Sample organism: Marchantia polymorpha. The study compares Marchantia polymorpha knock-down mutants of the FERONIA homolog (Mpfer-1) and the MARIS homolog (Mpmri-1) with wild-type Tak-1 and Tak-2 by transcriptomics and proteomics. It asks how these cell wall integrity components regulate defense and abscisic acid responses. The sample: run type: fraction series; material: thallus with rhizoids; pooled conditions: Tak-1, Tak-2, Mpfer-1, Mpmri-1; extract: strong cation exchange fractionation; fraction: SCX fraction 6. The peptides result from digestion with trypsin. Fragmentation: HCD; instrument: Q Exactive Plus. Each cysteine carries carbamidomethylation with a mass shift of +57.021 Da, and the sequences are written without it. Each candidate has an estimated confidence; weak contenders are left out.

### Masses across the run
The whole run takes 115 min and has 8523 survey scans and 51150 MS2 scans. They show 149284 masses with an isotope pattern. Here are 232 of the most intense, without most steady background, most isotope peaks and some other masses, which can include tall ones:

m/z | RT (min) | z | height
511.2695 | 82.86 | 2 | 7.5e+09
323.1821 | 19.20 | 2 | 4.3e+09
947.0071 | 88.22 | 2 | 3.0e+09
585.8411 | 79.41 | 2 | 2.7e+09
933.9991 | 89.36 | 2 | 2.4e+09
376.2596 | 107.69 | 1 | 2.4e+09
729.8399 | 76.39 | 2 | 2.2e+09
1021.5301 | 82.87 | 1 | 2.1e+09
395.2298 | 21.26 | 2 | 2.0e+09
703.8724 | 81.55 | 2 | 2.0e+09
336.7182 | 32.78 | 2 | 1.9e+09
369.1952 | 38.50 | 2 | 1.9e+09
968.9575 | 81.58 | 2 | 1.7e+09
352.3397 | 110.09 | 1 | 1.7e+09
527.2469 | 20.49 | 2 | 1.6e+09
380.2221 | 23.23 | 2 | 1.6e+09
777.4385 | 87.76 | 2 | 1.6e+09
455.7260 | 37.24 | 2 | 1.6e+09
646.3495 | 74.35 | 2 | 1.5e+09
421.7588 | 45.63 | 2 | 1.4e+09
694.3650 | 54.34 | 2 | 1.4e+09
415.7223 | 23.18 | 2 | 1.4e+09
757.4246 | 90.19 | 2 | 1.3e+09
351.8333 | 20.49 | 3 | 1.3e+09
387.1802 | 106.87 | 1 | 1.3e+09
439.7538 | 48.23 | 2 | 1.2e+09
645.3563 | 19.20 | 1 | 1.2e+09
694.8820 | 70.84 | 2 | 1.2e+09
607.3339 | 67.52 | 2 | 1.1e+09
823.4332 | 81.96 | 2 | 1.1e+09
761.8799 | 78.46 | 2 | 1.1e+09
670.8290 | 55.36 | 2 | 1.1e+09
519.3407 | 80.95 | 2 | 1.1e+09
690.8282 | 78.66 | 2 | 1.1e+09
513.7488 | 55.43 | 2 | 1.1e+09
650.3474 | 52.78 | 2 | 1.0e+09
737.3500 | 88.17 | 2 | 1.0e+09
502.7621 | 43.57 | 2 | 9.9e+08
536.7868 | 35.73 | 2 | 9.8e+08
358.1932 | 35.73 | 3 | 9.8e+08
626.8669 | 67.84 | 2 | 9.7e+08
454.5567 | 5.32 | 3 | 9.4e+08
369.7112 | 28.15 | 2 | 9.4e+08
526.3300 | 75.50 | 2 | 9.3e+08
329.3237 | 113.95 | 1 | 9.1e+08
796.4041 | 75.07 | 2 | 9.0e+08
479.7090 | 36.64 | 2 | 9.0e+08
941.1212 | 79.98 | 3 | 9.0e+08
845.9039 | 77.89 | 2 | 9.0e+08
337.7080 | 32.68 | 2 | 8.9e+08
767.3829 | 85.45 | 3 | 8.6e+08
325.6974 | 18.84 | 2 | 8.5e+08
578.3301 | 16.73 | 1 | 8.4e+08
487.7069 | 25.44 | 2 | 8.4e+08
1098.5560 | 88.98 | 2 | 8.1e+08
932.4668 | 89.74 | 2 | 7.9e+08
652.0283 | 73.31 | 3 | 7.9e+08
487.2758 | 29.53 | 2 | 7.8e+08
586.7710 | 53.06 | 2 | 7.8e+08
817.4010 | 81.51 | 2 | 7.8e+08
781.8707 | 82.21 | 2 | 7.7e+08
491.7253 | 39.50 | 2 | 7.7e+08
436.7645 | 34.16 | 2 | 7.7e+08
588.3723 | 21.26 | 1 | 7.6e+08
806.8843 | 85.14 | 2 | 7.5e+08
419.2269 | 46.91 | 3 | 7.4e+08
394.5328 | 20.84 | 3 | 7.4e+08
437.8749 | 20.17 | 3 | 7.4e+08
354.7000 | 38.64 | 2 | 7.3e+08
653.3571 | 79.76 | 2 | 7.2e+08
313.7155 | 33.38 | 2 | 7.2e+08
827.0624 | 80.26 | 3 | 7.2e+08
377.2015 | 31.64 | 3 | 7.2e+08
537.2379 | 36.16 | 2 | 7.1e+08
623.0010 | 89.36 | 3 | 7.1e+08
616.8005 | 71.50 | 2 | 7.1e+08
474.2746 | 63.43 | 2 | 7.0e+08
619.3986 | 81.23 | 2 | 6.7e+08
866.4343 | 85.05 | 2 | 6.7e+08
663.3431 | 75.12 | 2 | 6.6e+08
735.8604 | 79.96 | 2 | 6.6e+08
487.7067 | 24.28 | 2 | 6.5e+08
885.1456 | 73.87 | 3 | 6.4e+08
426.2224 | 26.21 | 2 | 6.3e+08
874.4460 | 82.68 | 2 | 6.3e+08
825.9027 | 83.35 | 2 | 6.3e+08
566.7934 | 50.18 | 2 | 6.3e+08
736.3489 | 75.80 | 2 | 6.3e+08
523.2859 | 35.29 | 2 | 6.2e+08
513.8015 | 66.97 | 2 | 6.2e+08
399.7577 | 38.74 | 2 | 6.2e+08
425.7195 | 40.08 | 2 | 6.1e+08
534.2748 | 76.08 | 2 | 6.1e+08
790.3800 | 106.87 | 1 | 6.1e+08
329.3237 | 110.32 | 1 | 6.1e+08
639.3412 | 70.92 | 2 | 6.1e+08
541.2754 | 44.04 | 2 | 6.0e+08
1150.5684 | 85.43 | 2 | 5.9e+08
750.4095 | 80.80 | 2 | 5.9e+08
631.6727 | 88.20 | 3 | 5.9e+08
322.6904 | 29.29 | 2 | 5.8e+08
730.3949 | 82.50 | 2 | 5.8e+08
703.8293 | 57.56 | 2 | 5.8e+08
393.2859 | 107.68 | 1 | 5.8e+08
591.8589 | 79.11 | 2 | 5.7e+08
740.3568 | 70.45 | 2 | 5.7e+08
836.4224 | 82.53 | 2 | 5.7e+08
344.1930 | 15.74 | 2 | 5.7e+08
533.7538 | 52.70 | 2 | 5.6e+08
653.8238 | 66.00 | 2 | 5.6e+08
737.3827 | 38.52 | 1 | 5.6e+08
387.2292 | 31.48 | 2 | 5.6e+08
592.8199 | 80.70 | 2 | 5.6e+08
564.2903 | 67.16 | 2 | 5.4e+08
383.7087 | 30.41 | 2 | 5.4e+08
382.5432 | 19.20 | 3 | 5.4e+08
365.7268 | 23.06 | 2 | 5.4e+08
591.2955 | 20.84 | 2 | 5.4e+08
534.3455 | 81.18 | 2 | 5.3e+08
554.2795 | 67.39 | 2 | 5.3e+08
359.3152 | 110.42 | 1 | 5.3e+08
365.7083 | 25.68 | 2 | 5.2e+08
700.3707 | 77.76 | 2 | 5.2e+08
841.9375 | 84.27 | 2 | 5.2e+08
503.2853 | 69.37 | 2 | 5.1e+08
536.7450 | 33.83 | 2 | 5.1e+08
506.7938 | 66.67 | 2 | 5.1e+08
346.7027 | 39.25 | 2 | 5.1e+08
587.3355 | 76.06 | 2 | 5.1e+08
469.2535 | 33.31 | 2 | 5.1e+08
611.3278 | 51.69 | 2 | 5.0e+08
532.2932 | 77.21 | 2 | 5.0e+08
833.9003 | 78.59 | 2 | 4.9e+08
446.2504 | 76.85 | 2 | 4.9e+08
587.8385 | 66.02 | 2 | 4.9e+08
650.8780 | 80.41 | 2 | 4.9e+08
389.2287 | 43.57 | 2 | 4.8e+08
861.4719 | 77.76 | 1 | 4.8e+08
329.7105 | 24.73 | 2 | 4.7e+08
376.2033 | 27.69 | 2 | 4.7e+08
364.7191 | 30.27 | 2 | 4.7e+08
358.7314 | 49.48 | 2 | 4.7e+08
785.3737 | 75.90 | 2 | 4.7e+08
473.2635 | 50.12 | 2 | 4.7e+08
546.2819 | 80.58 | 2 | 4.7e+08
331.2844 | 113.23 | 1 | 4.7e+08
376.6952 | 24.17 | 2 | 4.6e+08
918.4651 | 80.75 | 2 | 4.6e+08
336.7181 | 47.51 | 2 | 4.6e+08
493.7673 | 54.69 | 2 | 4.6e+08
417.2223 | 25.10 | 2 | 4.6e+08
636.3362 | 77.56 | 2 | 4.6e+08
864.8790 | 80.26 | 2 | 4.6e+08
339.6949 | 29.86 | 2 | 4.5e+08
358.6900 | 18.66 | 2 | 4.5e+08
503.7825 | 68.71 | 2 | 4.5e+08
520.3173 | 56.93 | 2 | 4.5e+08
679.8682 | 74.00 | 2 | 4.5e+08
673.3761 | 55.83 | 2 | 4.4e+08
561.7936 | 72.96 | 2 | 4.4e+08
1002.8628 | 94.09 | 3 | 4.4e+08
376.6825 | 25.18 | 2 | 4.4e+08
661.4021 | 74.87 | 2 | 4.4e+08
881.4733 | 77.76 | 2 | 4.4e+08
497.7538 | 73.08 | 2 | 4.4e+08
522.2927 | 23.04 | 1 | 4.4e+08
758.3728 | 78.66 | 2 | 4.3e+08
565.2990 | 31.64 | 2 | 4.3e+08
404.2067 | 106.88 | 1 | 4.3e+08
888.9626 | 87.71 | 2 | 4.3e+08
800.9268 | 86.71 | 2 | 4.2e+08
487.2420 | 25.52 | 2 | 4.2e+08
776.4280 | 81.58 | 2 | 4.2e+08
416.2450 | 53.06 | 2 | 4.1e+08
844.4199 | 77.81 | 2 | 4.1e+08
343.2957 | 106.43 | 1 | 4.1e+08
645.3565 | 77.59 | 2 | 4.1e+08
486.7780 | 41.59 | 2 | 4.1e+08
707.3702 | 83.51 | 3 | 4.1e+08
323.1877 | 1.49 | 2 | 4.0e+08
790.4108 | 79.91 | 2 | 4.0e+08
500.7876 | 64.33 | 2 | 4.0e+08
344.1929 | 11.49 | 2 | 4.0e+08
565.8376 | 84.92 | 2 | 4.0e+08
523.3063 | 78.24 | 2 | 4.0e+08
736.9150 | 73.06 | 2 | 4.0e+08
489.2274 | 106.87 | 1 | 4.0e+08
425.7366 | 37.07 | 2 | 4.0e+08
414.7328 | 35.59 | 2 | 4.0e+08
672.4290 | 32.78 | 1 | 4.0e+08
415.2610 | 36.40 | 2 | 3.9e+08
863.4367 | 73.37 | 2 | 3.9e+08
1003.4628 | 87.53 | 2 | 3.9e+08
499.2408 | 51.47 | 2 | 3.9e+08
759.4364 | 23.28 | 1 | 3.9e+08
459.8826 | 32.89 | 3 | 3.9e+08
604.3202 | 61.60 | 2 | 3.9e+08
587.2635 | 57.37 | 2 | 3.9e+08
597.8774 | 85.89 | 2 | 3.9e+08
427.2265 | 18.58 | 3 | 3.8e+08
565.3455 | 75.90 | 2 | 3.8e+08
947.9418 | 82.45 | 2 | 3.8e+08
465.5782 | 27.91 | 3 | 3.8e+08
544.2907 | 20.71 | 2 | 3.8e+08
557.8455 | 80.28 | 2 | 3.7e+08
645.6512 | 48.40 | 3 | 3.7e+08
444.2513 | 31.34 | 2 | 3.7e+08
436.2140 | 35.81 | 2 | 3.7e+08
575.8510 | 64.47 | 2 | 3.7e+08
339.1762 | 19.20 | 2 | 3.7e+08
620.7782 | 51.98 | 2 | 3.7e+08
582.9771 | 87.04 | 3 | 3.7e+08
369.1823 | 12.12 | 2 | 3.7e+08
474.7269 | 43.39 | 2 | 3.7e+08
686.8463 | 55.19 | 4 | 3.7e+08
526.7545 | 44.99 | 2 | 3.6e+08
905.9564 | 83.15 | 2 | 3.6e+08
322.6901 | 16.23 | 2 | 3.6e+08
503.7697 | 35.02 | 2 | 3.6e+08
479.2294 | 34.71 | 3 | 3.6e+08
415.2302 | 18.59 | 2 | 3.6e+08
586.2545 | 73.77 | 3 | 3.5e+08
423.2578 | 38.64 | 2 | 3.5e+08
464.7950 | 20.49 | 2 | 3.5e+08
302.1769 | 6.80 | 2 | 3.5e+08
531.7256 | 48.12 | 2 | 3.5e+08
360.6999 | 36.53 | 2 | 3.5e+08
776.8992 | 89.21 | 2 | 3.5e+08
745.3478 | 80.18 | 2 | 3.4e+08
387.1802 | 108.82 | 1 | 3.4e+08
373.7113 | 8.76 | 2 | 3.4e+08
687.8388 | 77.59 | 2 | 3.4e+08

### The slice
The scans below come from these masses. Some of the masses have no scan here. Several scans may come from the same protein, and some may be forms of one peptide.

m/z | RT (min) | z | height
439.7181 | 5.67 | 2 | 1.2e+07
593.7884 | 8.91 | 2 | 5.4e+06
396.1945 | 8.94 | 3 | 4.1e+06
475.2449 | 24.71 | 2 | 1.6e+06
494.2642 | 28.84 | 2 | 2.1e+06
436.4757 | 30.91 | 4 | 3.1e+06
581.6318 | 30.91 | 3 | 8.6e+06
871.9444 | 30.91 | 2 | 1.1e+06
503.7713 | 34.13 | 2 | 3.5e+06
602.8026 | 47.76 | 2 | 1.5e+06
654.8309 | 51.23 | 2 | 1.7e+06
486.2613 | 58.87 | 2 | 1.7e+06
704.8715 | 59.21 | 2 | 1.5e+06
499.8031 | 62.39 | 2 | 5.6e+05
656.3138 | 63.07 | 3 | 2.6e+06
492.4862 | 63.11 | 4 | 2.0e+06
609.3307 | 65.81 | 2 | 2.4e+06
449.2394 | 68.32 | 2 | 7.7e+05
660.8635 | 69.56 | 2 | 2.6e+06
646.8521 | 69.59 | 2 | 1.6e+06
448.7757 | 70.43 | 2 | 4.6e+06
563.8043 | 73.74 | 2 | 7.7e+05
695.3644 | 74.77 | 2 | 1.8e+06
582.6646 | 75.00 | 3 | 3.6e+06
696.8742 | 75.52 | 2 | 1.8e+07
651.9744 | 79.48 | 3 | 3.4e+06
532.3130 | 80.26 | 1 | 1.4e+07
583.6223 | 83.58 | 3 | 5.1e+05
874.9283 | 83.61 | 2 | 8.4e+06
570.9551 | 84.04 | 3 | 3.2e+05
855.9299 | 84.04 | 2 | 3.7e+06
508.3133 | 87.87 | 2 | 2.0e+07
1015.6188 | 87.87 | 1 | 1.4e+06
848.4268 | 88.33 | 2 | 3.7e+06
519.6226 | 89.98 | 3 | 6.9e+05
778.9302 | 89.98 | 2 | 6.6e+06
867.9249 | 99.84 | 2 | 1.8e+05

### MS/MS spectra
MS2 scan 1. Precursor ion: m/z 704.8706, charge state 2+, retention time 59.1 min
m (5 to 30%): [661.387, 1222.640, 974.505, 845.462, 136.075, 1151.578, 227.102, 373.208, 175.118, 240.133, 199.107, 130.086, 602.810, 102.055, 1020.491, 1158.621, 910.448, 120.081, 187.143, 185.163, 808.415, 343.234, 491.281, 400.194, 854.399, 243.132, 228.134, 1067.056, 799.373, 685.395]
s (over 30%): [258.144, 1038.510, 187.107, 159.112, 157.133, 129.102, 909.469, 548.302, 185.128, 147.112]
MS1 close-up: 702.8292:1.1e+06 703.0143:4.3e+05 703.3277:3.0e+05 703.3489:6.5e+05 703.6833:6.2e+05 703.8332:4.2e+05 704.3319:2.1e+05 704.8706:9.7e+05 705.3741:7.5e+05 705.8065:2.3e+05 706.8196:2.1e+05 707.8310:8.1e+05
Ions assigned: y1 147.112; y5 491.281; y6 548.302; y7 661.387; y8 808.415; y9 909.469; y10 1038.510; y12 1222.640; b2 187.107; b3 258.144; y1-H2O 129.102; y1-NH3 130.086; y10-H2O 1020.491; y12-H2O^2 602.810; b3-H2O 240.133; a2 159.112; internal-AI-CO 157.133; internal-AI 185.128; internal-IGG 228.134; internal-IE 243.132; imm. E 102.055
Shortlist:
  SVAIETM[Oxidation]IGGTSVK, probability 99%
From: Arginine biosynthesis bifunctional protein ArgJ, chloroplastic (AXG93_1502s1210, A0A176WEK2)

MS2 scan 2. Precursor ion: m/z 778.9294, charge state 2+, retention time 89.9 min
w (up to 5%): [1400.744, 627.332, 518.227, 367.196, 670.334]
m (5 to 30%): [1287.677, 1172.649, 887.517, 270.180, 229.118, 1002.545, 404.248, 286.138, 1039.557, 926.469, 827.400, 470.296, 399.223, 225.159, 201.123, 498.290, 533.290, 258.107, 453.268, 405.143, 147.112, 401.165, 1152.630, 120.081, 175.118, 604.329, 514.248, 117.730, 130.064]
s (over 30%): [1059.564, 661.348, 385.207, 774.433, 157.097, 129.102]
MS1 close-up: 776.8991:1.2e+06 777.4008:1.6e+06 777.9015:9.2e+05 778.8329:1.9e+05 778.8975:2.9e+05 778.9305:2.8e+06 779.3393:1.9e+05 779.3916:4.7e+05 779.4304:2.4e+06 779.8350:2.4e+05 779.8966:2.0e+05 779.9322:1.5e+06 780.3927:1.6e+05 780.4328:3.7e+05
Ions assigned: y1 147.112; y4 404.248; y5 533.290; y6 604.329; y7 661.348; y8 774.433; y9 887.517; y10 1002.545; y11 1059.564; y12 1172.649; y13 1287.677; b2 157.097; b3 270.180; b4 385.207; b5 498.290; b7 670.334; b4-H2O 367.196; a2 129.102; a5 470.296; internal-TV 201.123; internal-LD 229.118; internal-GAE 258.107; internal-DIG 286.138; internal-LDIG 399.223; internal-DIGD 401.165
Shortlist:
  GVLDIGDIIGAEGTVK, probability 99%
From: Lysine--tRNA ligase (AXG93_2852s1540, A0A176WLD0)

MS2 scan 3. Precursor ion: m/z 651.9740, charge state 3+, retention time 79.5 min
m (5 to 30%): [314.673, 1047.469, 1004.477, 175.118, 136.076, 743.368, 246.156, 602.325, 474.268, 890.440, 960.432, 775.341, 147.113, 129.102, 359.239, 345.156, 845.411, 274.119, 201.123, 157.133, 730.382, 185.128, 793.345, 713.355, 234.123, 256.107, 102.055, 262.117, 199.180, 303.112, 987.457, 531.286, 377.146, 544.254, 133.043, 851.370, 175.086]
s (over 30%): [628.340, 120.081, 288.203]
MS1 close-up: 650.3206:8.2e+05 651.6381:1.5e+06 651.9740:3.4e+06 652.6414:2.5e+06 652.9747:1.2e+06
Ions assigned: y1 175.118; y2 288.203; y4 531.286; y5 628.340; y5^2 314.673; y6 743.368; y7 890.440; y8 1004.477; b2 185.128; b3 345.156; b6 544.254; b9 851.370; y8-NH3 987.457; a2 157.133; internal-NF-CO 234.123; internal-NF 262.117; internal-ACA 303.112; internal-NFD 377.146; imm. F 120.081; imm. C(cam) 133.043; imm. Y 136.076
Shortlist:
  IACAAGYSGVNFDPQDLR, probability 99%
From: Arginine biosynthesis bifunctional protein ArgJ, chloroplastic (AXG93_1502s1210, A0A176WEK2)

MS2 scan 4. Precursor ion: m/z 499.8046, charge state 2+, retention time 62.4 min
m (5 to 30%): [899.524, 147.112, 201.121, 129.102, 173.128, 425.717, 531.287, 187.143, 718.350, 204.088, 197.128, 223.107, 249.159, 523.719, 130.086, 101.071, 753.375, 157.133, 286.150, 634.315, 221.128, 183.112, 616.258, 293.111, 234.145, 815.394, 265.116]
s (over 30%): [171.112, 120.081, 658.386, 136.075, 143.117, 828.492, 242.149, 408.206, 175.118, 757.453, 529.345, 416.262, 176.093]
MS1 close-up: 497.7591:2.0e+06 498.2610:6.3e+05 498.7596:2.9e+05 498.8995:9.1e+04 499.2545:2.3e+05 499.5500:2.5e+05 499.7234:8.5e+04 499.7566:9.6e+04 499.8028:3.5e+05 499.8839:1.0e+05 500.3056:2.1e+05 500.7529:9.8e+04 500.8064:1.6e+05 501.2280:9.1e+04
Ions assigned: y1 175.118; y4 416.262; y5 529.345; y6 658.386; y7 757.453; y8 828.492; y9 899.524; b2 171.112; b3 242.149; a2 143.117
Shortlist:
  VAAVELGLAR, probability 99%
From: Kinesin motor domain-containing protein (AXG93_638s1310, A0A176W645)

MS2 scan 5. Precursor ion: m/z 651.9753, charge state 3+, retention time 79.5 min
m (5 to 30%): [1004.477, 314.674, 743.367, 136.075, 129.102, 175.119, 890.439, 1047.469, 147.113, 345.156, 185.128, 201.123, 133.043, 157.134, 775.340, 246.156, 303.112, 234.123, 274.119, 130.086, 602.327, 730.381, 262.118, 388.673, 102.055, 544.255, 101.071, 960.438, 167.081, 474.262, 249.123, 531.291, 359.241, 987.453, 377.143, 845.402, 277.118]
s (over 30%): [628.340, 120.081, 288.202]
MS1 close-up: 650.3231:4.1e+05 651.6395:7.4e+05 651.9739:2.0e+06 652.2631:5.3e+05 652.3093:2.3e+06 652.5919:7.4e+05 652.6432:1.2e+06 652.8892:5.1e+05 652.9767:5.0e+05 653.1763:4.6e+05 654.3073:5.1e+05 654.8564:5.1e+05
Same precursor as scan 3 and at about the same time. Shared peaks include that scan's y1, y2, y4, y5, y5^2, y6, y7 and y8.
Ions assigned: y1 175.119; y2 288.202; y4 531.291; y5 628.340; y5^2 314.674; y6 743.367; y7 890.439; y8 1004.477; b2 185.128; b3 345.156; b6 544.255; y8-NH3 987.453; a2 157.134; internal-NF-CO 234.123; internal-NF 262.118; internal-ACA 303.112; internal-NFD 377.143; imm. Q 101.071; imm. F 120.081; imm. C(cam) 133.043; imm. Y 136.075
Shortlist:
  IACAAGYSGVNFDPQDLR, probability 99%
From: Arginine biosynthesis bifunctional protein ArgJ, chloroplastic (AXG93_1502s1210, A0A176WEK2)

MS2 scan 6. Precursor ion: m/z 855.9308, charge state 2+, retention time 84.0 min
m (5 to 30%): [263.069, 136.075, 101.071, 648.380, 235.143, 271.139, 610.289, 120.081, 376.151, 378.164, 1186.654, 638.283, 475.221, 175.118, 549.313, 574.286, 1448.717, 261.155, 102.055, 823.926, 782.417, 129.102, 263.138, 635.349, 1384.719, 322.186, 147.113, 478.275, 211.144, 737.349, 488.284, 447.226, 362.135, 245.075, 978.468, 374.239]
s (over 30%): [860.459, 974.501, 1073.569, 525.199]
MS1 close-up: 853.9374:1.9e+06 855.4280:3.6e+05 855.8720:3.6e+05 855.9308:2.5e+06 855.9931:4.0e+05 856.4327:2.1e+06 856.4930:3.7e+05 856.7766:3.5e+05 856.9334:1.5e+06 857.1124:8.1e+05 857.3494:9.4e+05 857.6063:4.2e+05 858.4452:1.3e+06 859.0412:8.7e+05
Ions assigned: y1 175.118; y2 322.186; y4 478.275; y5 549.313; y6 648.380; y8 860.459; y9 974.501; y10 1073.569; y11 1186.654; y13 1448.717; b2 263.138; b3 378.164; b4 525.199; b5 638.283; b6 737.349; y13-CH4SO 1384.719; b5-CH4SO 574.286; a2 235.143; a5 610.289; p-CH4SO^2 823.926; internal-DM[Oxidation] 263.069; internal-VDM[Oxidation] 362.135; internal-DM[Oxidation]I 376.151; internal-VDM[Oxidation]I 475.221; imm. F 120.081; imm. Y 136.075
Shortlist:
  YVDM[Oxidation]IVNPDVAGVFR, probability 99%
From: Lysine--tRNA ligase (AXG93_2852s1540, A0A176WLD0)

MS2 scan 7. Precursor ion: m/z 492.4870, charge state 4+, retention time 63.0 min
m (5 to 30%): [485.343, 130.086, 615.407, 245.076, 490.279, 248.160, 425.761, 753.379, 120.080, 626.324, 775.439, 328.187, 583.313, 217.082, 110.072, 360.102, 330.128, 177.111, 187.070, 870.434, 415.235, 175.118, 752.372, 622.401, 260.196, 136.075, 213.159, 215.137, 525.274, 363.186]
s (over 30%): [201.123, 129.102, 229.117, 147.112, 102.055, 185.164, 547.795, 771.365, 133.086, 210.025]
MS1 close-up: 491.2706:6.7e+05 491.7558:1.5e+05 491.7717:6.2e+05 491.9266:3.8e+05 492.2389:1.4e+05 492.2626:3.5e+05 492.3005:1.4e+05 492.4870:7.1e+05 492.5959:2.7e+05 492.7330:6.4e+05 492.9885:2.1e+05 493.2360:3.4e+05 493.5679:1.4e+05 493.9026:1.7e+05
Ions assigned: y1 147.112; y4 485.343; y5 622.401; y7^2 425.761; y8^2 490.279; y9^2 547.795; y10^2 583.313; b2 229.117; b3 328.187; y1-H2O 129.102; y1-NH3 130.086; a2 201.123; internal-LV-CO 185.164; internal-DA 187.070; internal-LV 213.159; internal-DE-CO 217.082; internal-DE 245.076; internal-VDD 330.128; internal-DDE 360.102; imm. E 102.055; imm. H 110.072
Shortlist:
  DLVDDEDADELDHPLKK, probability 99%
From: Uncharacterized protein (AXG93_2958s1090, A0A176VFQ9)

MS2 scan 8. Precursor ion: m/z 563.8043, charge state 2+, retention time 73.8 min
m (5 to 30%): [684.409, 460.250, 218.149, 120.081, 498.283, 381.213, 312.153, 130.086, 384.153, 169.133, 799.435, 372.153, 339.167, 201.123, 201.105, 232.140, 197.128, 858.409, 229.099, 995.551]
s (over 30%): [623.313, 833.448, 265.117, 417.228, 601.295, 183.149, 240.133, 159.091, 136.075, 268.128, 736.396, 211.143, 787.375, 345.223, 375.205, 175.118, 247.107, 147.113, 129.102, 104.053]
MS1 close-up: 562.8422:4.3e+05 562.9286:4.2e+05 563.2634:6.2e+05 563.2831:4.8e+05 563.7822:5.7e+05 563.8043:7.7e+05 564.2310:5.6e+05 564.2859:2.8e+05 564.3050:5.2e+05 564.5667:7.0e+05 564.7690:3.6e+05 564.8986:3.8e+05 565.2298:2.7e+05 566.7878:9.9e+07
Ions assigned: y1 147.113; y3 375.205; y6 684.409; y7 799.435; y9 995.551; y9^2 498.283; b2 229.099; y1-H2O 129.102; y1-NH3 130.086; a2 201.105; imm. M 104.053
Shortlist:
  MPVDPIVPMK, probability 99%
From: Uncharacterized protein (AXG93_879s1030, A0A176WTN7)

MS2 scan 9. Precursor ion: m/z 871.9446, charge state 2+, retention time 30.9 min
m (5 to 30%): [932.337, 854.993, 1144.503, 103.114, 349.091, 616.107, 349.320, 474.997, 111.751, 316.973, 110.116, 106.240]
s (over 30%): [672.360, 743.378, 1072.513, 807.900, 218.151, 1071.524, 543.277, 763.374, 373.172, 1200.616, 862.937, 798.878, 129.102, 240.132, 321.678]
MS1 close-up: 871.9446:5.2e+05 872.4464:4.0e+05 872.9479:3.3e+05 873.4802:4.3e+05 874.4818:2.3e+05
Ions assigned: y2 218.151; y6 672.360; y10 1072.513; y11 1200.616; y14^2 743.378; y15^2 807.900; b3 373.172; b5 543.277; b10 1071.524; b14^2 763.374; y1-H2O 129.102; b2-H2O 240.132; p-H2O^2 862.937
Shortlist:
  KEDGIKEEAAPVEEAK, probability 99%
From: PSP proline-rich domain-containing protein (AXG93_2145s1220, A0A176VZJ5)

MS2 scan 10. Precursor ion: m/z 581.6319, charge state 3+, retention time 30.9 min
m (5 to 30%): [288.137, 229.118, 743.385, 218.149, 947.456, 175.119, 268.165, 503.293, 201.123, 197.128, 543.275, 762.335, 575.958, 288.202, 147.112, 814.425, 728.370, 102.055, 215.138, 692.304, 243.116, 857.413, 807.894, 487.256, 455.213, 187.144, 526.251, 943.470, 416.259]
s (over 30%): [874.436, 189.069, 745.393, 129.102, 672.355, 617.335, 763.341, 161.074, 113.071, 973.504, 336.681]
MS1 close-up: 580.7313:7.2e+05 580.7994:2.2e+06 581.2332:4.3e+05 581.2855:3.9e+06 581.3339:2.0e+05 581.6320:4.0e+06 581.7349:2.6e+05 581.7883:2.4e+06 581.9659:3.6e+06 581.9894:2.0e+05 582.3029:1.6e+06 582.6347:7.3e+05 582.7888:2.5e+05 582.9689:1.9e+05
The same neutral mass as scan 9, at another charge and at about the same time. Shared peaks include scan 9's b5, y2, y6 and y15^2.
Ions assigned: y1 147.112; y2 218.149; y6 672.355; y6^2 336.681; y7 743.385; y8 814.425; y9 943.470; y15^2 807.894; b5 543.275; y1-H2O 129.102; y2-NH3 201.123; b5-NH3 526.251; p-NH3^3 575.958; internal-APV 268.165; internal-PVEE 455.213; imm. E 102.055
Shortlist:
  KEDGIKEEAAPVEEAK, probability 99%
From: PSP proline-rich domain-containing protein (AXG93_2145s1220, A0A176VZJ5)
Looks chimeric with: GMVEQNSQLR (2+, m/z 581.29): y1 175.119; b2 189.069; b3 288.137; y2 288.202; y3 416.259; y4 503.293; y5 617.335; y6 745.393; y7 874.436; y8 973.504

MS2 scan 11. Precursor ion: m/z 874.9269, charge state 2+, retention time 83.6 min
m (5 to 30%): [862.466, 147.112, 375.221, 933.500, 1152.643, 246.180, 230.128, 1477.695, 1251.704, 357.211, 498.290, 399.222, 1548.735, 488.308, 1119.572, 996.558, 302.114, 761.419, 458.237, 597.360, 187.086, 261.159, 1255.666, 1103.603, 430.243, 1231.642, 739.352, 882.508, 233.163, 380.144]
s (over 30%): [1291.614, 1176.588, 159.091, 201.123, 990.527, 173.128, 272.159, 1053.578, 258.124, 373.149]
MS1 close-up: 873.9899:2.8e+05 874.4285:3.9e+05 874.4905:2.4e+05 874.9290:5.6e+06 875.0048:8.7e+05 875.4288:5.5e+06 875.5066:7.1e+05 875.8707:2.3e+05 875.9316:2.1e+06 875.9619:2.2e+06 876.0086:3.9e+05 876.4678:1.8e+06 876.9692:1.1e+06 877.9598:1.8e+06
Ions assigned: y1 147.112; y2 246.180; y3 375.221; y4 488.308; y6 761.419; y7 862.466; y8 933.500; y9 990.527; y10 1119.572; y11 1176.588; y12 1291.614; y13 1477.695; y13^2 739.352; y14 1548.735; b2 201.123; b3 272.159; b4 458.237; y3-H2O 357.211; a2 173.128; a4 430.243; internal-AW-CO 230.128; internal-AW 258.124; internal-WD 302.114; internal-AWD 373.149; imm. W 159.091
Shortlist:
  SIAWDGEGATCLIEVK, probability 99%
From: Arginine biosynthesis bifunctional protein ArgJ, chloroplastic (AXG93_1502s1210, A0A176WEK2)
Looks chimeric with: AVDLVVVGGGPAGLAVAQR (2+, m/z 875.00): b4 399.222; b5 498.290; b6 597.360; y9 882.508; y11 996.558; y12 1053.578; y13 1152.643; y14 1251.704

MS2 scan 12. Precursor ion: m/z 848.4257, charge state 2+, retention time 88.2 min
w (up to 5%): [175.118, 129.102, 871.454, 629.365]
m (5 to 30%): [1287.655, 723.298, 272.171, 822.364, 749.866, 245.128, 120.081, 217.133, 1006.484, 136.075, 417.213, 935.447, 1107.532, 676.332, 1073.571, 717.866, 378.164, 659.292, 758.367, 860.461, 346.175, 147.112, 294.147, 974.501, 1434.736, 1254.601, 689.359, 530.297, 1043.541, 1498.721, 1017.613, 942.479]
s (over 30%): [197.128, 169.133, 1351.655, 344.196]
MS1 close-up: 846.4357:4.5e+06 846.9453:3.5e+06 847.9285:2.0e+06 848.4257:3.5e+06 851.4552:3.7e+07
Ions assigned: y1 147.112; y2 294.147; y6 723.298; y7 822.364; y8 935.447; y9 1006.484; y10 1107.532; y11 1254.601; y12 1351.655; y12^2 676.332; y13 1498.721; y13^2 749.866; b2 197.128; b3 344.196; b6 689.359; y1-H2O 129.102; y7-CH4SO 758.367; y8-CH4SO 871.454; y10-CH4SO 1043.541; y12-CH4SO 1287.655; y13-CH4SO^2 717.866; a2 169.133; internal-FP-CO 217.133; internal-FP 245.128; internal-PFT 346.175; internal-PFTA 417.213; internal-PFTAI 530.297; internal-PFTAIV 629.365; imm. F 120.081
Shortlist:
  PVFPFTAIVGQDEM[Oxidation]K picked at isotope +1, probability 90%
From: Mg-protoporphyrin IX chelatase (AXG93_698s1030, A0A176VEP4)

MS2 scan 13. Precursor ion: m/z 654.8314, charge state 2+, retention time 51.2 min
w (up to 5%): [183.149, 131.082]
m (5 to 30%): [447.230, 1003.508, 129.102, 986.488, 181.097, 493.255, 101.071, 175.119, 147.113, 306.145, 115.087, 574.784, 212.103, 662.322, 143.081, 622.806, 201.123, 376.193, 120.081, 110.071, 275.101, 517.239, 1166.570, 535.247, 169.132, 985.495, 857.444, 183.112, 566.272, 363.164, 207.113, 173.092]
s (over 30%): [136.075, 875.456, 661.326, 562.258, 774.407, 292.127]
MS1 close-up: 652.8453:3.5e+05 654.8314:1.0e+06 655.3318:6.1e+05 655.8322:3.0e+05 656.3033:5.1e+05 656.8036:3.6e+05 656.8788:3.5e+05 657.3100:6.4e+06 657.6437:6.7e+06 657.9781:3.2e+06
Ions assigned: y1 175.119; y3 376.193; y4 447.230; y5 562.258; y6 661.326; y7 774.407; y8 875.456; y9 1003.508; y10 1166.570; b2 143.081; b3 306.145; b5 535.247; y8-H2O 857.444; y9-H2O 985.495; y9-NH3 986.488; y9-H2O^2 493.255; y10-H2O^2 574.784; b5-H2O 517.239; a2 115.087; internal-YQ 292.127; internal-AYQ 363.164; imm. Q 101.071; imm. Y 136.075
Shortlist:
  AAYQTLVDANSR, probability 99%
From: J domain-containing protein (Mp_6g06510, A0AAF6BP69)

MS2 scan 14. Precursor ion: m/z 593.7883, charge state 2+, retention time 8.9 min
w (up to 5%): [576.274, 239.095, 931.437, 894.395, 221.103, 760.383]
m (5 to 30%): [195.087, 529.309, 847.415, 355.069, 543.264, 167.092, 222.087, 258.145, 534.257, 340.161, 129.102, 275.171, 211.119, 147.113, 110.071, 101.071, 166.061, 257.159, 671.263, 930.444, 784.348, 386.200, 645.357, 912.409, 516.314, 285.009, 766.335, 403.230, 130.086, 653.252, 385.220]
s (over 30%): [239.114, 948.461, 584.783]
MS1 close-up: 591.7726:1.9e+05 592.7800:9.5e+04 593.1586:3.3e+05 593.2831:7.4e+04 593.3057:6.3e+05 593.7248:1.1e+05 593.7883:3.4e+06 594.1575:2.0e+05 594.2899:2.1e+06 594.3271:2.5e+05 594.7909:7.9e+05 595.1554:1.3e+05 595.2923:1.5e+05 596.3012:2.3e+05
Ions assigned: y1 147.113; y2 275.171; y3 403.230; y4 516.314; y5 645.357; y6 760.383; y7 847.415; y8 948.461; y9^2 543.264; b2 239.114; b3 340.161; b6 671.263; b7 784.348; b8 912.409; y1-H2O 129.102; y1-NH3 130.086; y2-H2O 257.159; y2-NH3 258.145; y3-H2O 385.220; y3-NH3 386.200; y8-H2O 930.444; y8-NH3 931.437; y9-H2O^2 534.257; b2-H2O 221.103; b6-H2O 653.252; b7-H2O 766.335; b8-H2O 894.395; a2 211.119; p-H2O^2 584.783; imm. Q 101.071; imm. H 110.071
Shortlist:
  THTSDELQQK, probability 99%
From: Lysine--tRNA ligase (AXG93_2852s1540, A0A176WLD0)

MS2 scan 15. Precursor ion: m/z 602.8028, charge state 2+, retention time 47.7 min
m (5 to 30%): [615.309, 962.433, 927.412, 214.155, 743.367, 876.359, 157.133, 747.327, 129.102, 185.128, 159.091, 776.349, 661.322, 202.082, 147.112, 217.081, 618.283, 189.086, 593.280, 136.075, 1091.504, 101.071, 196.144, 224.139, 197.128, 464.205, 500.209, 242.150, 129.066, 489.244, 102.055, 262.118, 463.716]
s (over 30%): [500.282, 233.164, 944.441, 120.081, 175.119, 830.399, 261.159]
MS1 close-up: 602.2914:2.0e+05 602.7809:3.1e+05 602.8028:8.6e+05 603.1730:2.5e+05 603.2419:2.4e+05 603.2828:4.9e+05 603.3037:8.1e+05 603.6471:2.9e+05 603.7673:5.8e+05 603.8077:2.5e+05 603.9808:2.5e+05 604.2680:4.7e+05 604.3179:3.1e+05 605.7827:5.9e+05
Ions assigned: y1 175.119; y4 500.282; y5 615.309; y6 743.367; y7 830.399; y8 944.441; y9 1091.504; b2 261.159; y8-NH3 927.412; y8-H2O^2 463.716; a2 233.164; internal-PV 197.128; internal-NS 202.082; internal-FN 262.118; imm. Q 101.071; imm. E 102.055; imm. F 120.081
Shortlist:
  LFNSQDPVER, probability 99%
From: Importin N-terminal domain-containing protein (MARPO_0017s0001, A0A2R6XFI5)

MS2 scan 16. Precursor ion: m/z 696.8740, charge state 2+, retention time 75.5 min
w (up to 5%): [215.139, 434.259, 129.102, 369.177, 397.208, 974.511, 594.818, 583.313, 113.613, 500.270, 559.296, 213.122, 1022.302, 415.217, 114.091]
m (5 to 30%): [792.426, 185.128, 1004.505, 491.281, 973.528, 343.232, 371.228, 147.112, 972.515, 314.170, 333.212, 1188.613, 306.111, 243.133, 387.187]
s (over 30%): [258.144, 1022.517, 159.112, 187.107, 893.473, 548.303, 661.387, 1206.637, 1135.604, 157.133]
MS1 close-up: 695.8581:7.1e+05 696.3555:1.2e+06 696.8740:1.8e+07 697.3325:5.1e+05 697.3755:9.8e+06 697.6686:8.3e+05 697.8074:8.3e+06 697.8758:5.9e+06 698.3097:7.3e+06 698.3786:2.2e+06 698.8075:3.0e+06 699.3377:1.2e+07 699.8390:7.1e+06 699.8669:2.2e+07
Against scan 1, the neutral mass is about 15.99 Da lighter. The peaks in common include scan 1's b2, b3, y1, y5, y6 and y7. Shifted by that mass: scan 1's y8 to 792.426, y9 to 893.473, y10 to 1022.517, y12 to 1206.637.
Ions assigned: y1 147.112; y3 333.212; y4 434.259; y5 491.281; y6 548.303; y7 661.387; y8 792.426; y9 893.473; y10 1022.517; y11 1135.604; y12 1206.637; b2 187.107; b3 258.144; b4 371.228; b5 500.270; y1-H2O 129.102; y10-H2O 1004.505; y11-H2O^2 559.296; y12-H2O^2 594.818; b6-H2O 583.313; a2 159.112; a4 343.232; internal-AI-CO 157.133; internal-AI 185.128; internal-IE-CO 215.139; internal-IE 243.133; internal-AIE 314.170; internal-AIET 415.217
Shortlist:
  SVAIETMIGGTSVK, probability 99%
From: Arginine biosynthesis bifunctional protein ArgJ, chloroplastic (AXG93_1502s1210, A0A176WEK2)

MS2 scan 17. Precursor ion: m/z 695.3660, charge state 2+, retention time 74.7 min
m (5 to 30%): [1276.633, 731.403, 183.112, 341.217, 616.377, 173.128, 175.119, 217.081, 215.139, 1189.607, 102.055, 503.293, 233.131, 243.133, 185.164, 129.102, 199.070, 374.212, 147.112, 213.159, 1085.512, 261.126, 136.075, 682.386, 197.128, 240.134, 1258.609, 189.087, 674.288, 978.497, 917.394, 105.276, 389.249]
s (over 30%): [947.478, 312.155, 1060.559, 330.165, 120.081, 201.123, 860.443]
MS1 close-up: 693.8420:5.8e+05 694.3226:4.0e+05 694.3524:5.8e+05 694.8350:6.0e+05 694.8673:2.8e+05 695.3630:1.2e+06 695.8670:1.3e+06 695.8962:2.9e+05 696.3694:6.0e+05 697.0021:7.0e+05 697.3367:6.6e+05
Ions assigned: y1 175.119; y3 389.249; y4 503.293; y5 616.377; y6 731.403; y7 860.443; y8 947.478; y9 1060.559; y10 1189.607; y11 1276.633; b2 201.123; b3 330.165; b2-H2O 183.112; b3-H2O 312.155; a2 173.128; internal-SE-CO 189.087; internal-TL-H2O 197.128; internal-SE-H2O 199.070; internal-TL 215.139; internal-SE 217.081; internal-EL 243.133; imm. E 102.055
Shortlist:
  ISELSEDLNTLR, probability 99%
From: Kinesin motor domain-containing protein (AXG93_638s1310, A0A176W645)

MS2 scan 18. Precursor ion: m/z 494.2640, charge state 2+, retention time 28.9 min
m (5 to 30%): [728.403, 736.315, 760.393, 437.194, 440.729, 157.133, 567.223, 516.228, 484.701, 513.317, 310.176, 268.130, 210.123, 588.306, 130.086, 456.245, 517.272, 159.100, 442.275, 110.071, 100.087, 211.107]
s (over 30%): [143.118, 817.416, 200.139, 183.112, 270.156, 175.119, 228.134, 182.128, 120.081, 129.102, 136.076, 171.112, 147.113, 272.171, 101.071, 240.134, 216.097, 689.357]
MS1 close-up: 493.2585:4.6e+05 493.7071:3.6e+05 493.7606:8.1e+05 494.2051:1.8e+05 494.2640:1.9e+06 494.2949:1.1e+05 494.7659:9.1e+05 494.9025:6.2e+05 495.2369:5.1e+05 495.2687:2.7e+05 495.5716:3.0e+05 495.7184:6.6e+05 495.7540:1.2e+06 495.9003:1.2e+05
Ions assigned: y1 175.119; y4 517.272; y5 588.306; y6 689.357; y7 760.393; y8 817.416; b2 171.112; b3 228.134; b3-H2O 210.123; a2 143.118; a3 200.139
Shortlist:
  AVGATALNDR, probability 95%
From: Kinesin motor domain-containing protein (AXG93_638s1310, A0A176W645)

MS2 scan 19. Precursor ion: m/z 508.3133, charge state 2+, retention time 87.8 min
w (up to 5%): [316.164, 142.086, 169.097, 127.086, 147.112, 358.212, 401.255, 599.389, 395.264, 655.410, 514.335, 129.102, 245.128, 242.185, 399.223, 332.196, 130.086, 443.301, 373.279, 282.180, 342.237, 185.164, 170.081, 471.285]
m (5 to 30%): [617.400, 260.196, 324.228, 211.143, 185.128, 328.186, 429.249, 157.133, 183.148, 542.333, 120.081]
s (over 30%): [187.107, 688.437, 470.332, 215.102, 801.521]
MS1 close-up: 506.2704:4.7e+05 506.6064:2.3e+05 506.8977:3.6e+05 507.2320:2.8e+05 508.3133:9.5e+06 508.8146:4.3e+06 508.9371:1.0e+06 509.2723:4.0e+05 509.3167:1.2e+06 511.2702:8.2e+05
Ions assigned: y1 147.112; y2 260.196; y3 373.279; y4 470.332; y5 617.400; y6 688.437; y7 801.521; b2 215.102; b3 328.186; b4 399.223; y1-H2O 129.102; y1-NH3 130.086; y2-H2O 242.185; a2 187.107; internal-IA-CO 157.133; internal-PI-CO 183.148; internal-IA 185.128; internal-PI 211.143; internal-FP 245.128; internal-AFP 316.164; internal-PIL 324.228; internal-IAF 332.196; internal-FPI 358.212; internal-IAFP 429.249; imm. F 120.081
Shortlist:
  DVIAFPILK, probability 99%
From: Lysine--tRNA ligase (AXG93_2852s1540, A0A176WLD0)

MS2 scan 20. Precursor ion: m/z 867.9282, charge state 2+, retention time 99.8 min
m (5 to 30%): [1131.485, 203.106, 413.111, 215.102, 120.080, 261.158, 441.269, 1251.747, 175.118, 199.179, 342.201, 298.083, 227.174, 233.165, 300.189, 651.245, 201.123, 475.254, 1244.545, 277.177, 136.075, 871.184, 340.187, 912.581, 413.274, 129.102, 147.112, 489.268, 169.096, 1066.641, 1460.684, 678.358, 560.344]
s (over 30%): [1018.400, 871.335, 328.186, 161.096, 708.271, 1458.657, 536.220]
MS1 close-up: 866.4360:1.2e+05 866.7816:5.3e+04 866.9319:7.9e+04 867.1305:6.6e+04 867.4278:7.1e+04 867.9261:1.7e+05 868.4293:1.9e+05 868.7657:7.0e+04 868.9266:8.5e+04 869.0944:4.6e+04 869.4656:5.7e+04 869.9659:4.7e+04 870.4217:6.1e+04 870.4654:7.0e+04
Ions assigned: no assignments
Shortlist: no confident match

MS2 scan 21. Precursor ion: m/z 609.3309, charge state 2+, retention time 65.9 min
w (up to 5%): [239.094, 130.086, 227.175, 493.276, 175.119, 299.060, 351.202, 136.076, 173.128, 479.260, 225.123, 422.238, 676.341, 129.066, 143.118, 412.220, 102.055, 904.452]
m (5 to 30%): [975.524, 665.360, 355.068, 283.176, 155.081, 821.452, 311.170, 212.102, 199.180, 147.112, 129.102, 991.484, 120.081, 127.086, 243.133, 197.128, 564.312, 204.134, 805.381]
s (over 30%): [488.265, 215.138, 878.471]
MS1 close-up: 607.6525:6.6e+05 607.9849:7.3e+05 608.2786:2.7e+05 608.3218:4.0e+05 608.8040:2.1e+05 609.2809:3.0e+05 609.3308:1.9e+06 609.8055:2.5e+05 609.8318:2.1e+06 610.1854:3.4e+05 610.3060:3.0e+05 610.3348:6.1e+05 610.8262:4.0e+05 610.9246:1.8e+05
Ions assigned: y1 147.112; y3 351.202; y4 422.238; y5 493.276; y6 564.312; y7 665.360; y9 821.452; y10 878.471; y11 975.524; y11^2 488.265; b2 243.133; y1-H2O 129.102; y1-NH3 130.086; y11-H2O^2 479.260; b2-H2O 225.123; a1 102.055; a2 215.138; internal-PG-CO 127.086; internal-AG 129.066; internal-PG 155.081; internal-PGG 212.102; internal-PGGV 311.170; internal-PGGVT 412.220; imm. F 120.081
Shortlist:
  EIPGGVTAAAGFK, probability 99%
From: Arginine biosynthesis bifunctional protein ArgJ, chloroplastic (AXG93_1502s1210, A0A176WEK2)

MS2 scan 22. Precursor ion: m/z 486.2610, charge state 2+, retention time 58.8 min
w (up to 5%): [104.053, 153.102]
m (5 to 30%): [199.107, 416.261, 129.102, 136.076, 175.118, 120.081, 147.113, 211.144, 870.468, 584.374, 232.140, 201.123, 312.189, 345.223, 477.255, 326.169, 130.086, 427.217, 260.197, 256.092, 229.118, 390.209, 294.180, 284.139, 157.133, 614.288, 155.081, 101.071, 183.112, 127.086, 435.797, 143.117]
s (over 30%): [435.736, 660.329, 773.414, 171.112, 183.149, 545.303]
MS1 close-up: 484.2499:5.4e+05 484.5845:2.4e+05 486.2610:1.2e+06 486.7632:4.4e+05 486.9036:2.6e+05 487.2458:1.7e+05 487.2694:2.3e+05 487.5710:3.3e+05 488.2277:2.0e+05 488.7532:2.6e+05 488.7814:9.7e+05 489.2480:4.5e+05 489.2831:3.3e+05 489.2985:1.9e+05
Ions assigned: y1 175.118; y2 232.140; y3 345.223; y4 416.261; y5 545.303; y6 660.329; y7 773.414; y8 870.468; y8^2 435.736; b2 199.107; b3 312.189; b4 427.217; b3-H2O 294.180; a2 171.112; p-H2O^2 477.255; internal-PL-CO 183.149; internal-LD-CO 201.123; internal-PL 211.144; internal-LD 229.118; internal-PLD 326.169
Shortlist:
  TPLDEALGR, probability 99%
From: Uncharacterized protein (AXG93_3256s1460, A0A176VIY5)

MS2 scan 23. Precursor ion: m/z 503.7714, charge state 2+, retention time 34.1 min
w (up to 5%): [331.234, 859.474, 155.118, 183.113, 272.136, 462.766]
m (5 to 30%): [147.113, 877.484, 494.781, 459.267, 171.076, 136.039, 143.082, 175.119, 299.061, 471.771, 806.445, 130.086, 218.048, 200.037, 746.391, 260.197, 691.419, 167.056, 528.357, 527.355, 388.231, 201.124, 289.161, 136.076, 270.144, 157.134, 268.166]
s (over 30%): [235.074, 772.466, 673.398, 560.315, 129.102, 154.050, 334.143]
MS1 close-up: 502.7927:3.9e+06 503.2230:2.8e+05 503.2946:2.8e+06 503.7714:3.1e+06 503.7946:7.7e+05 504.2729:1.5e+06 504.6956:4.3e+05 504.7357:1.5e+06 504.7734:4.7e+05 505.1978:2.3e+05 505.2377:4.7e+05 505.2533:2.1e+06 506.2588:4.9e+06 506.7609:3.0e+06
Ions assigned: y1 175.119; y2 289.161; y3 388.231; y4 459.267; y5 560.315; y6 673.398; y7 772.466; b2 235.074; b3 334.143; y2-NH3 272.136; b2-CH4SO 171.076; b3-CH4SO 270.144; p-CH4SO^2 471.771
Shortlist:
  SM[Oxidation]VLTAVNR, probability 99%
From: Arginine biosynthesis bifunctional protein ArgJ, chloroplastic (AXG93_1502s1210, A0A176WEK2)

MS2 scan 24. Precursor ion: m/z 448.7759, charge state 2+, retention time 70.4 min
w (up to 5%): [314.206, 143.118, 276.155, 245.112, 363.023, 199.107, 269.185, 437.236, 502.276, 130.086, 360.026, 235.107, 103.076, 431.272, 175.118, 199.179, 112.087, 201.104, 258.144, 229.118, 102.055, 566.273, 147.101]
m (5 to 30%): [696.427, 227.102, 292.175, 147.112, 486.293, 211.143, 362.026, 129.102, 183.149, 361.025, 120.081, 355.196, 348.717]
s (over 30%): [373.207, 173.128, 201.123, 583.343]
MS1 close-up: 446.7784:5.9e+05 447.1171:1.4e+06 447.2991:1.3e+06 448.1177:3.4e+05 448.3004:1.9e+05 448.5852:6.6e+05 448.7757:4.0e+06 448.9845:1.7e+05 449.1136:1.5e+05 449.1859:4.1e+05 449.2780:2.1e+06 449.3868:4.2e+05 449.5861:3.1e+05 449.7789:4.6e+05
Ions assigned: y1 147.112; y2 276.155; y3 373.207; y4 486.293; y5 583.343; y5^2 292.175; y6 696.427; y6^2 348.717; b2 201.123; b3 314.206; y1-H2O 129.102; y1-NH3 130.086; y2-H2O 258.144; y3-H2O 355.196; a2 173.128; internal-LP-CO 183.149; internal-PE-CO 199.107; internal-LP 211.143; internal-PE 227.102; internal-PLPE 437.236; imm. E 102.055
Shortlist:
  SLLPLPEK, probability 99%
From: Lysine--tRNA ligase (AXG93_2852s1540, A0A176WLD0)

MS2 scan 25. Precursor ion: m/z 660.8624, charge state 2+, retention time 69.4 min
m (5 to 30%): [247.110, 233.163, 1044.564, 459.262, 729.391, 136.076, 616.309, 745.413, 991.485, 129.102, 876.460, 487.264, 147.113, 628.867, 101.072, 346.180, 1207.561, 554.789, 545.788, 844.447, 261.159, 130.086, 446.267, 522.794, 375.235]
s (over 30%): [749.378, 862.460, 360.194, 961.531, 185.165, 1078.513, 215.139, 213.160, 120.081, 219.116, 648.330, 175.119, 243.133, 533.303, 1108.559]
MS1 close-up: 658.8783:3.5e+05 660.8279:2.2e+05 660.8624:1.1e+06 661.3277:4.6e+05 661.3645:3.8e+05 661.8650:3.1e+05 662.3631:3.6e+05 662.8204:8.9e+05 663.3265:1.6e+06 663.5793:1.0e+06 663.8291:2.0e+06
Ions assigned: y1 175.119; y3 375.235; y4 446.267; y5 533.303; y6 648.330; y7 749.378; y8 862.460; y9 961.531; y10 1108.559; y10^2 554.789; b2 213.160; b3 360.194; b4 459.262; y8-H2O 844.447; y10-CH4SO 1044.564; a2 185.165; p-CH4SO^2 628.867; internal-LT 215.139; internal-VM[Oxidation]-CO 219.116; internal-VM[Oxidation] 247.110; internal-VM[Oxidation]V 346.180
Shortlist:
  LVM[Oxidation]VLTDSASIR, probability 99%
From: Lysine--tRNA ligase (AXG93_2852s1540, A0A176WLD0)

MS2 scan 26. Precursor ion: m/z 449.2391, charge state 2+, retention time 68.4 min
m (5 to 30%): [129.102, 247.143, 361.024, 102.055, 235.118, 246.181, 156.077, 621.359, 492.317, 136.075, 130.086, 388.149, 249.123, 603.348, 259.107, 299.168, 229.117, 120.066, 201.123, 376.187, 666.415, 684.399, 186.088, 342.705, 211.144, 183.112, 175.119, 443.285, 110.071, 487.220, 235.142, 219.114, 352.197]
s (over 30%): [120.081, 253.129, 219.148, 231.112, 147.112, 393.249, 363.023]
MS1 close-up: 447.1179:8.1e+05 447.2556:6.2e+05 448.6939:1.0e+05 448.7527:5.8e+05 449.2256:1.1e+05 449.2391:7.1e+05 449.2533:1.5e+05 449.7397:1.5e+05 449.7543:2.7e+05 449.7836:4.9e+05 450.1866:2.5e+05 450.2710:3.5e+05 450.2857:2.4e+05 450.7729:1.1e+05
Ions assigned: y1 147.112; y2 246.181; y3 393.249; y4 492.317; y5 621.359; y1-H2O 129.102; y1-NH3 130.086; y5-H2O 603.348; b2-H2O 259.107; b3-H2O 388.149; b4-H2O 487.220; a1 102.055; a2 249.123; internal-EV-CO 201.123; internal-VF-CO 219.148; internal-EV 229.117; internal-VF 247.143; internal-FEV 376.187; imm. F 120.081
Shortlist:
  EFEVFVK, probability 95%
From: FACT complex subunit (AXG93_522s1060, A0A176VWB1)

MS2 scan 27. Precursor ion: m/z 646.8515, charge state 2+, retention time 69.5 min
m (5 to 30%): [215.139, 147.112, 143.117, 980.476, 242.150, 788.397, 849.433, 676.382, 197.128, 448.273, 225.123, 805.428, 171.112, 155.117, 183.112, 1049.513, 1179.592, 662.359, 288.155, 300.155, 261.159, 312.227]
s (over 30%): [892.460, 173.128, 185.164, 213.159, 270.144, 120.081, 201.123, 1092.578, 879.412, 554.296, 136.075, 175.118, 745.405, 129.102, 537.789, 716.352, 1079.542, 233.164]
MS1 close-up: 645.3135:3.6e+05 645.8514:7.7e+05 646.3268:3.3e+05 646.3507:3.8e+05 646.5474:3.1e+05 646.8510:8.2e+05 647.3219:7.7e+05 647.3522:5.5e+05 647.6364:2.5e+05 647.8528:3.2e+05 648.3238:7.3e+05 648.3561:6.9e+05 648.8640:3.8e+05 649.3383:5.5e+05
Ions assigned: y1 147.112; y4 448.273; y6 676.382; y7 805.428; y8 892.460; y10 1092.578; b2 201.123; b3 288.155; y1-H2O 129.102; y7-NH3 788.397; y10-H2O^2 537.789; b2-H2O 183.112; b3-H2O 270.144; a2 173.128
Shortlist:
  LSSLSEEVSTLK, probability 99%
From: Kinesin motor domain-containing protein (AXG93_638s1310, A0A176W645)

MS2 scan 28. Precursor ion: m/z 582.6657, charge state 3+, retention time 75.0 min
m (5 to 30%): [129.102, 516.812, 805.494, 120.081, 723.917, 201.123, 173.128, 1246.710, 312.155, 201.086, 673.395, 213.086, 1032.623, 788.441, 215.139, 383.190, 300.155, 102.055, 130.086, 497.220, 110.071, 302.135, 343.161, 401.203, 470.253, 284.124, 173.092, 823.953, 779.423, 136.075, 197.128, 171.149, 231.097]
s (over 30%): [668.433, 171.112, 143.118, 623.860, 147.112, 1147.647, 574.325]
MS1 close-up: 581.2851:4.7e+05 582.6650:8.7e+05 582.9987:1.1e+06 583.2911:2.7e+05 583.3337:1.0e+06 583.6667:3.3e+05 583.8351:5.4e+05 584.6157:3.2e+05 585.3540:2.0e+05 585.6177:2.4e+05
Ions assigned: y1 147.112; y6 668.433; y7 805.494; y10 1032.623; y10^2 516.812; y11 1147.647; y11^2 574.325; y12 1246.710; y12^2 623.860; y13^2 673.395; y14^2 723.917; y15^2 788.441; y16^2 823.953; b2 171.112; b3 300.155; b4 401.203; y1-H2O 129.102; y1-NH3 130.086; b4-H2O 383.190; a2 143.118; internal-AE-CO 173.092; internal-TV-CO 173.128; internal-TL-H2O 197.128; internal-AE 201.086; internal-TV 201.123; internal-ET-H2O 213.086; internal-TL 215.139; internal-ET 231.097; internal-AET-H2O 284.124; internal-AET 302.135; internal-VDGA 343.161; imm. E 102.055; imm. H 110.071
Shortlist:
  VAETVVDGAVHPPTLLK, probability 99%
From: PSP proline-rich domain-containing protein (AXG93_2145s1220, A0A176VZJ5)

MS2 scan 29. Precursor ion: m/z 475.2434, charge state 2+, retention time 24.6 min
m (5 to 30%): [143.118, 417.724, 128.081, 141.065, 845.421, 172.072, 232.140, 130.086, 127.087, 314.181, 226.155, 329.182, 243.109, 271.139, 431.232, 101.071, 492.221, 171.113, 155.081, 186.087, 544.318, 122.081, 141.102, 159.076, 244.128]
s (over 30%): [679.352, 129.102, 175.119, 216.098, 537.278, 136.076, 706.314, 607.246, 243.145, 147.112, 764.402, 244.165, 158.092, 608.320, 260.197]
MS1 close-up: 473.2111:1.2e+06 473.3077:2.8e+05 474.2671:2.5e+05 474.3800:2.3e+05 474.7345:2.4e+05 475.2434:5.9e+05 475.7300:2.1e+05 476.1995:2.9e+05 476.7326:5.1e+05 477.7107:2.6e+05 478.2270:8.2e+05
Ions assigned: y1 147.112; y2 244.165; y7^2 417.724; b4 492.221; b5 607.246; b6 706.314; y1-H2O 129.102; y1-NH3 130.086; y2-H2O 226.155; imm. Y 136.076
Shortlist:
  DYRGDVPK, probability 85%
  NAGYQQLR, probability 10%
From: MHD domain-containing protein (AXG93_1962s1760, A0A176WE10)

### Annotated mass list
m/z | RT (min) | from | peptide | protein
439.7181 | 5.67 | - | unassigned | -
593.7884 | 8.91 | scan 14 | THTSDELQQK | Lysine--tRNA ligase (A0A176WLD0)
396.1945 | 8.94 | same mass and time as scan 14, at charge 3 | THTSDELQQK | Lysine--tRNA ligase (A0A176WLD0)
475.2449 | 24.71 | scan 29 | DYRGDVPK | MHD domain-containing protein (A0A176WE10)
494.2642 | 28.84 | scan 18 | AVGATALNDR | Kinesin motor domain-containing protein (A0A176W645)
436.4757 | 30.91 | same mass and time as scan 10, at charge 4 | KEDGIKEEAAPVEEAK | PSP proline-rich domain-containing protein (A0A176VZJ5)
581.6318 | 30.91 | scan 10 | KEDGIKEEAAPVEEAK | PSP proline-rich domain-containing protein (A0A176VZJ5)
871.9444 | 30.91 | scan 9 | KEDGIKEEAAPVEEAK | PSP proline-rich domain-containing protein (A0A176VZJ5)
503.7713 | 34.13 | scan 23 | SM[Oxidation]VLTAVNR | Arginine biosynthesis bifunctional protein ArgJ, chloroplastic (A0A176WEK2)
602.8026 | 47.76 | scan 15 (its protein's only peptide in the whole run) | LFNSQDPVER | Importin N-terminal domain-containing protein (A0A2R6XFI5) (rests on one peptide)
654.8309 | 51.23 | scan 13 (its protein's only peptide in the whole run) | AAYQTLVDANSR | J domain-containing protein (A0AAF6BP69) (rests on one peptide)
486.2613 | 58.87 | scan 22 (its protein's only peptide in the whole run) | TPLDEALGR | Uncharacterized protein (A0A176VIY5) (rests on one peptide)
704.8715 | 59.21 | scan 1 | SVAIETM[Oxidation]IGGTSVK | Arginine biosynthesis bifunctional protein ArgJ, chloroplastic (A0A176WEK2)
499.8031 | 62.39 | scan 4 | VAAVELGLAR | Kinesin motor domain-containing protein (A0A176W645)
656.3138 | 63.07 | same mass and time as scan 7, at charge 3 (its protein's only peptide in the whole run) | DLVDDEDADELDHPLKK | Uncharacterized protein (A0A176VFQ9) (rests on one peptide)
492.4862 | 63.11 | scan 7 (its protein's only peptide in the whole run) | DLVDDEDADELDHPLKK | Uncharacterized protein (A0A176VFQ9) (rests on one peptide)
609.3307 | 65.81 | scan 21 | EIPGGVTAAAGFK | Arginine biosynthesis bifunctional protein ArgJ, chloroplastic (A0A176WEK2)
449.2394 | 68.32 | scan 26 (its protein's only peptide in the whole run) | EFEVFVK | FACT complex subunit (A0A176VWB1) (rests on one peptide)
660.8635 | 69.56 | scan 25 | LVM[Oxidation]VLTDSASIR | Lysine--tRNA ligase (A0A176WLD0)
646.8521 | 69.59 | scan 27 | LSSLSEEVSTLK | Kinesin motor domain-containing protein (A0A176W645)
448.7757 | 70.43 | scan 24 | SLLPLPEK | Lysine--tRNA ligase (A0A176WLD0)
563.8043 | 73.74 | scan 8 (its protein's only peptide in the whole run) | MPVDPIVPMK | Uncharacterized protein (A0A176WTN7) (rests on one peptide)
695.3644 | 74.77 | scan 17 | ISELSEDLNTLR | Kinesin motor domain-containing protein (A0A176W645)
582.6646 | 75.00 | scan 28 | VAETVVDGAVHPPTLLK | PSP proline-rich domain-containing protein (A0A176VZJ5)
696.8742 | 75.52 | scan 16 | SVAIETMIGGTSVK | Arginine biosynthesis bifunctional protein ArgJ, chloroplastic (A0A176WEK2)
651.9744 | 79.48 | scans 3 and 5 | IACAAGYSGVNFDPQDLR | Arginine biosynthesis bifunctional protein ArgJ, chloroplastic (A0A176WEK2)
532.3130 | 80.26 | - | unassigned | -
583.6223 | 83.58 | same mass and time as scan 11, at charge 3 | SIAWDGEGATCLIEVK | Arginine biosynthesis bifunctional protein ArgJ, chloroplastic (A0A176WEK2)
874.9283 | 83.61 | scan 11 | SIAWDGEGATCLIEVK | Arginine biosynthesis bifunctional protein ArgJ, chloroplastic (A0A176WEK2)
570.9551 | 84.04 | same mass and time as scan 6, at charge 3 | YVDM[Oxidation]IVNPDVAGVFR | Lysine--tRNA ligase (A0A176WLD0)
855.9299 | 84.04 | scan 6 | YVDM[Oxidation]IVNPDVAGVFR | Lysine--tRNA ligase (A0A176WLD0)
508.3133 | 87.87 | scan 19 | DVIAFPILK | Lysine--tRNA ligase (A0A176WLD0)
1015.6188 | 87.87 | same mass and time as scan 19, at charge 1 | DVIAFPILK | Lysine--tRNA ligase (A0A176WLD0)
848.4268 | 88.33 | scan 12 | PVFPFTAIVGQDEM[Oxidation]K picked at isotope +1 | Mg-protoporphyrin IX chelatase (A0A176VEP4)
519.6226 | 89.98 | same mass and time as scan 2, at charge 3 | GVLDIGDIIGAEGTVK | Lysine--tRNA ligase (A0A176WLD0)
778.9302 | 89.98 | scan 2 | GVLDIGDIIGAEGTVK | Lysine--tRNA ligase (A0A176WLD0)
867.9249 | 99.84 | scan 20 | unassigned | -

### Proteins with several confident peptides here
- Scans 1, 3, 5, 11, 16, 21 and 23: 5 peptides of Arginine biosynthesis bifunctional protein ArgJ, chloroplastic (AXG93_1502s1210, A0A176WEK2). These scans cover residues 94-106, 252-265, 300-308, 363-378 and 415-432 of its 501 residues.
- Scans 2, 6, 14, 19, 24 and 25: 6 peptides of Lysine--tRNA ligase (AXG93_2852s1540, A0A176WLD0). These scans cover residues 134-143, 206-221, 241-248, 263-277 and 600-620 of its 622 residues.
- Scans 4, 17, 18 and 27: 4 peptides of Kinesin motor domain-containing protein (AXG93_638s1310, A0A176W645). These scans cover residues 232-243, 325-336, 889-898 and 1020-1029 of its 1180 residues.
- Scans 9, 10 and 28: 2 peptides of PSP proline-rich domain-containing protein (AXG93_2145s1220, A0A176VZJ5). These scans cover residues 145-161 and 279-294 of its 746 residues.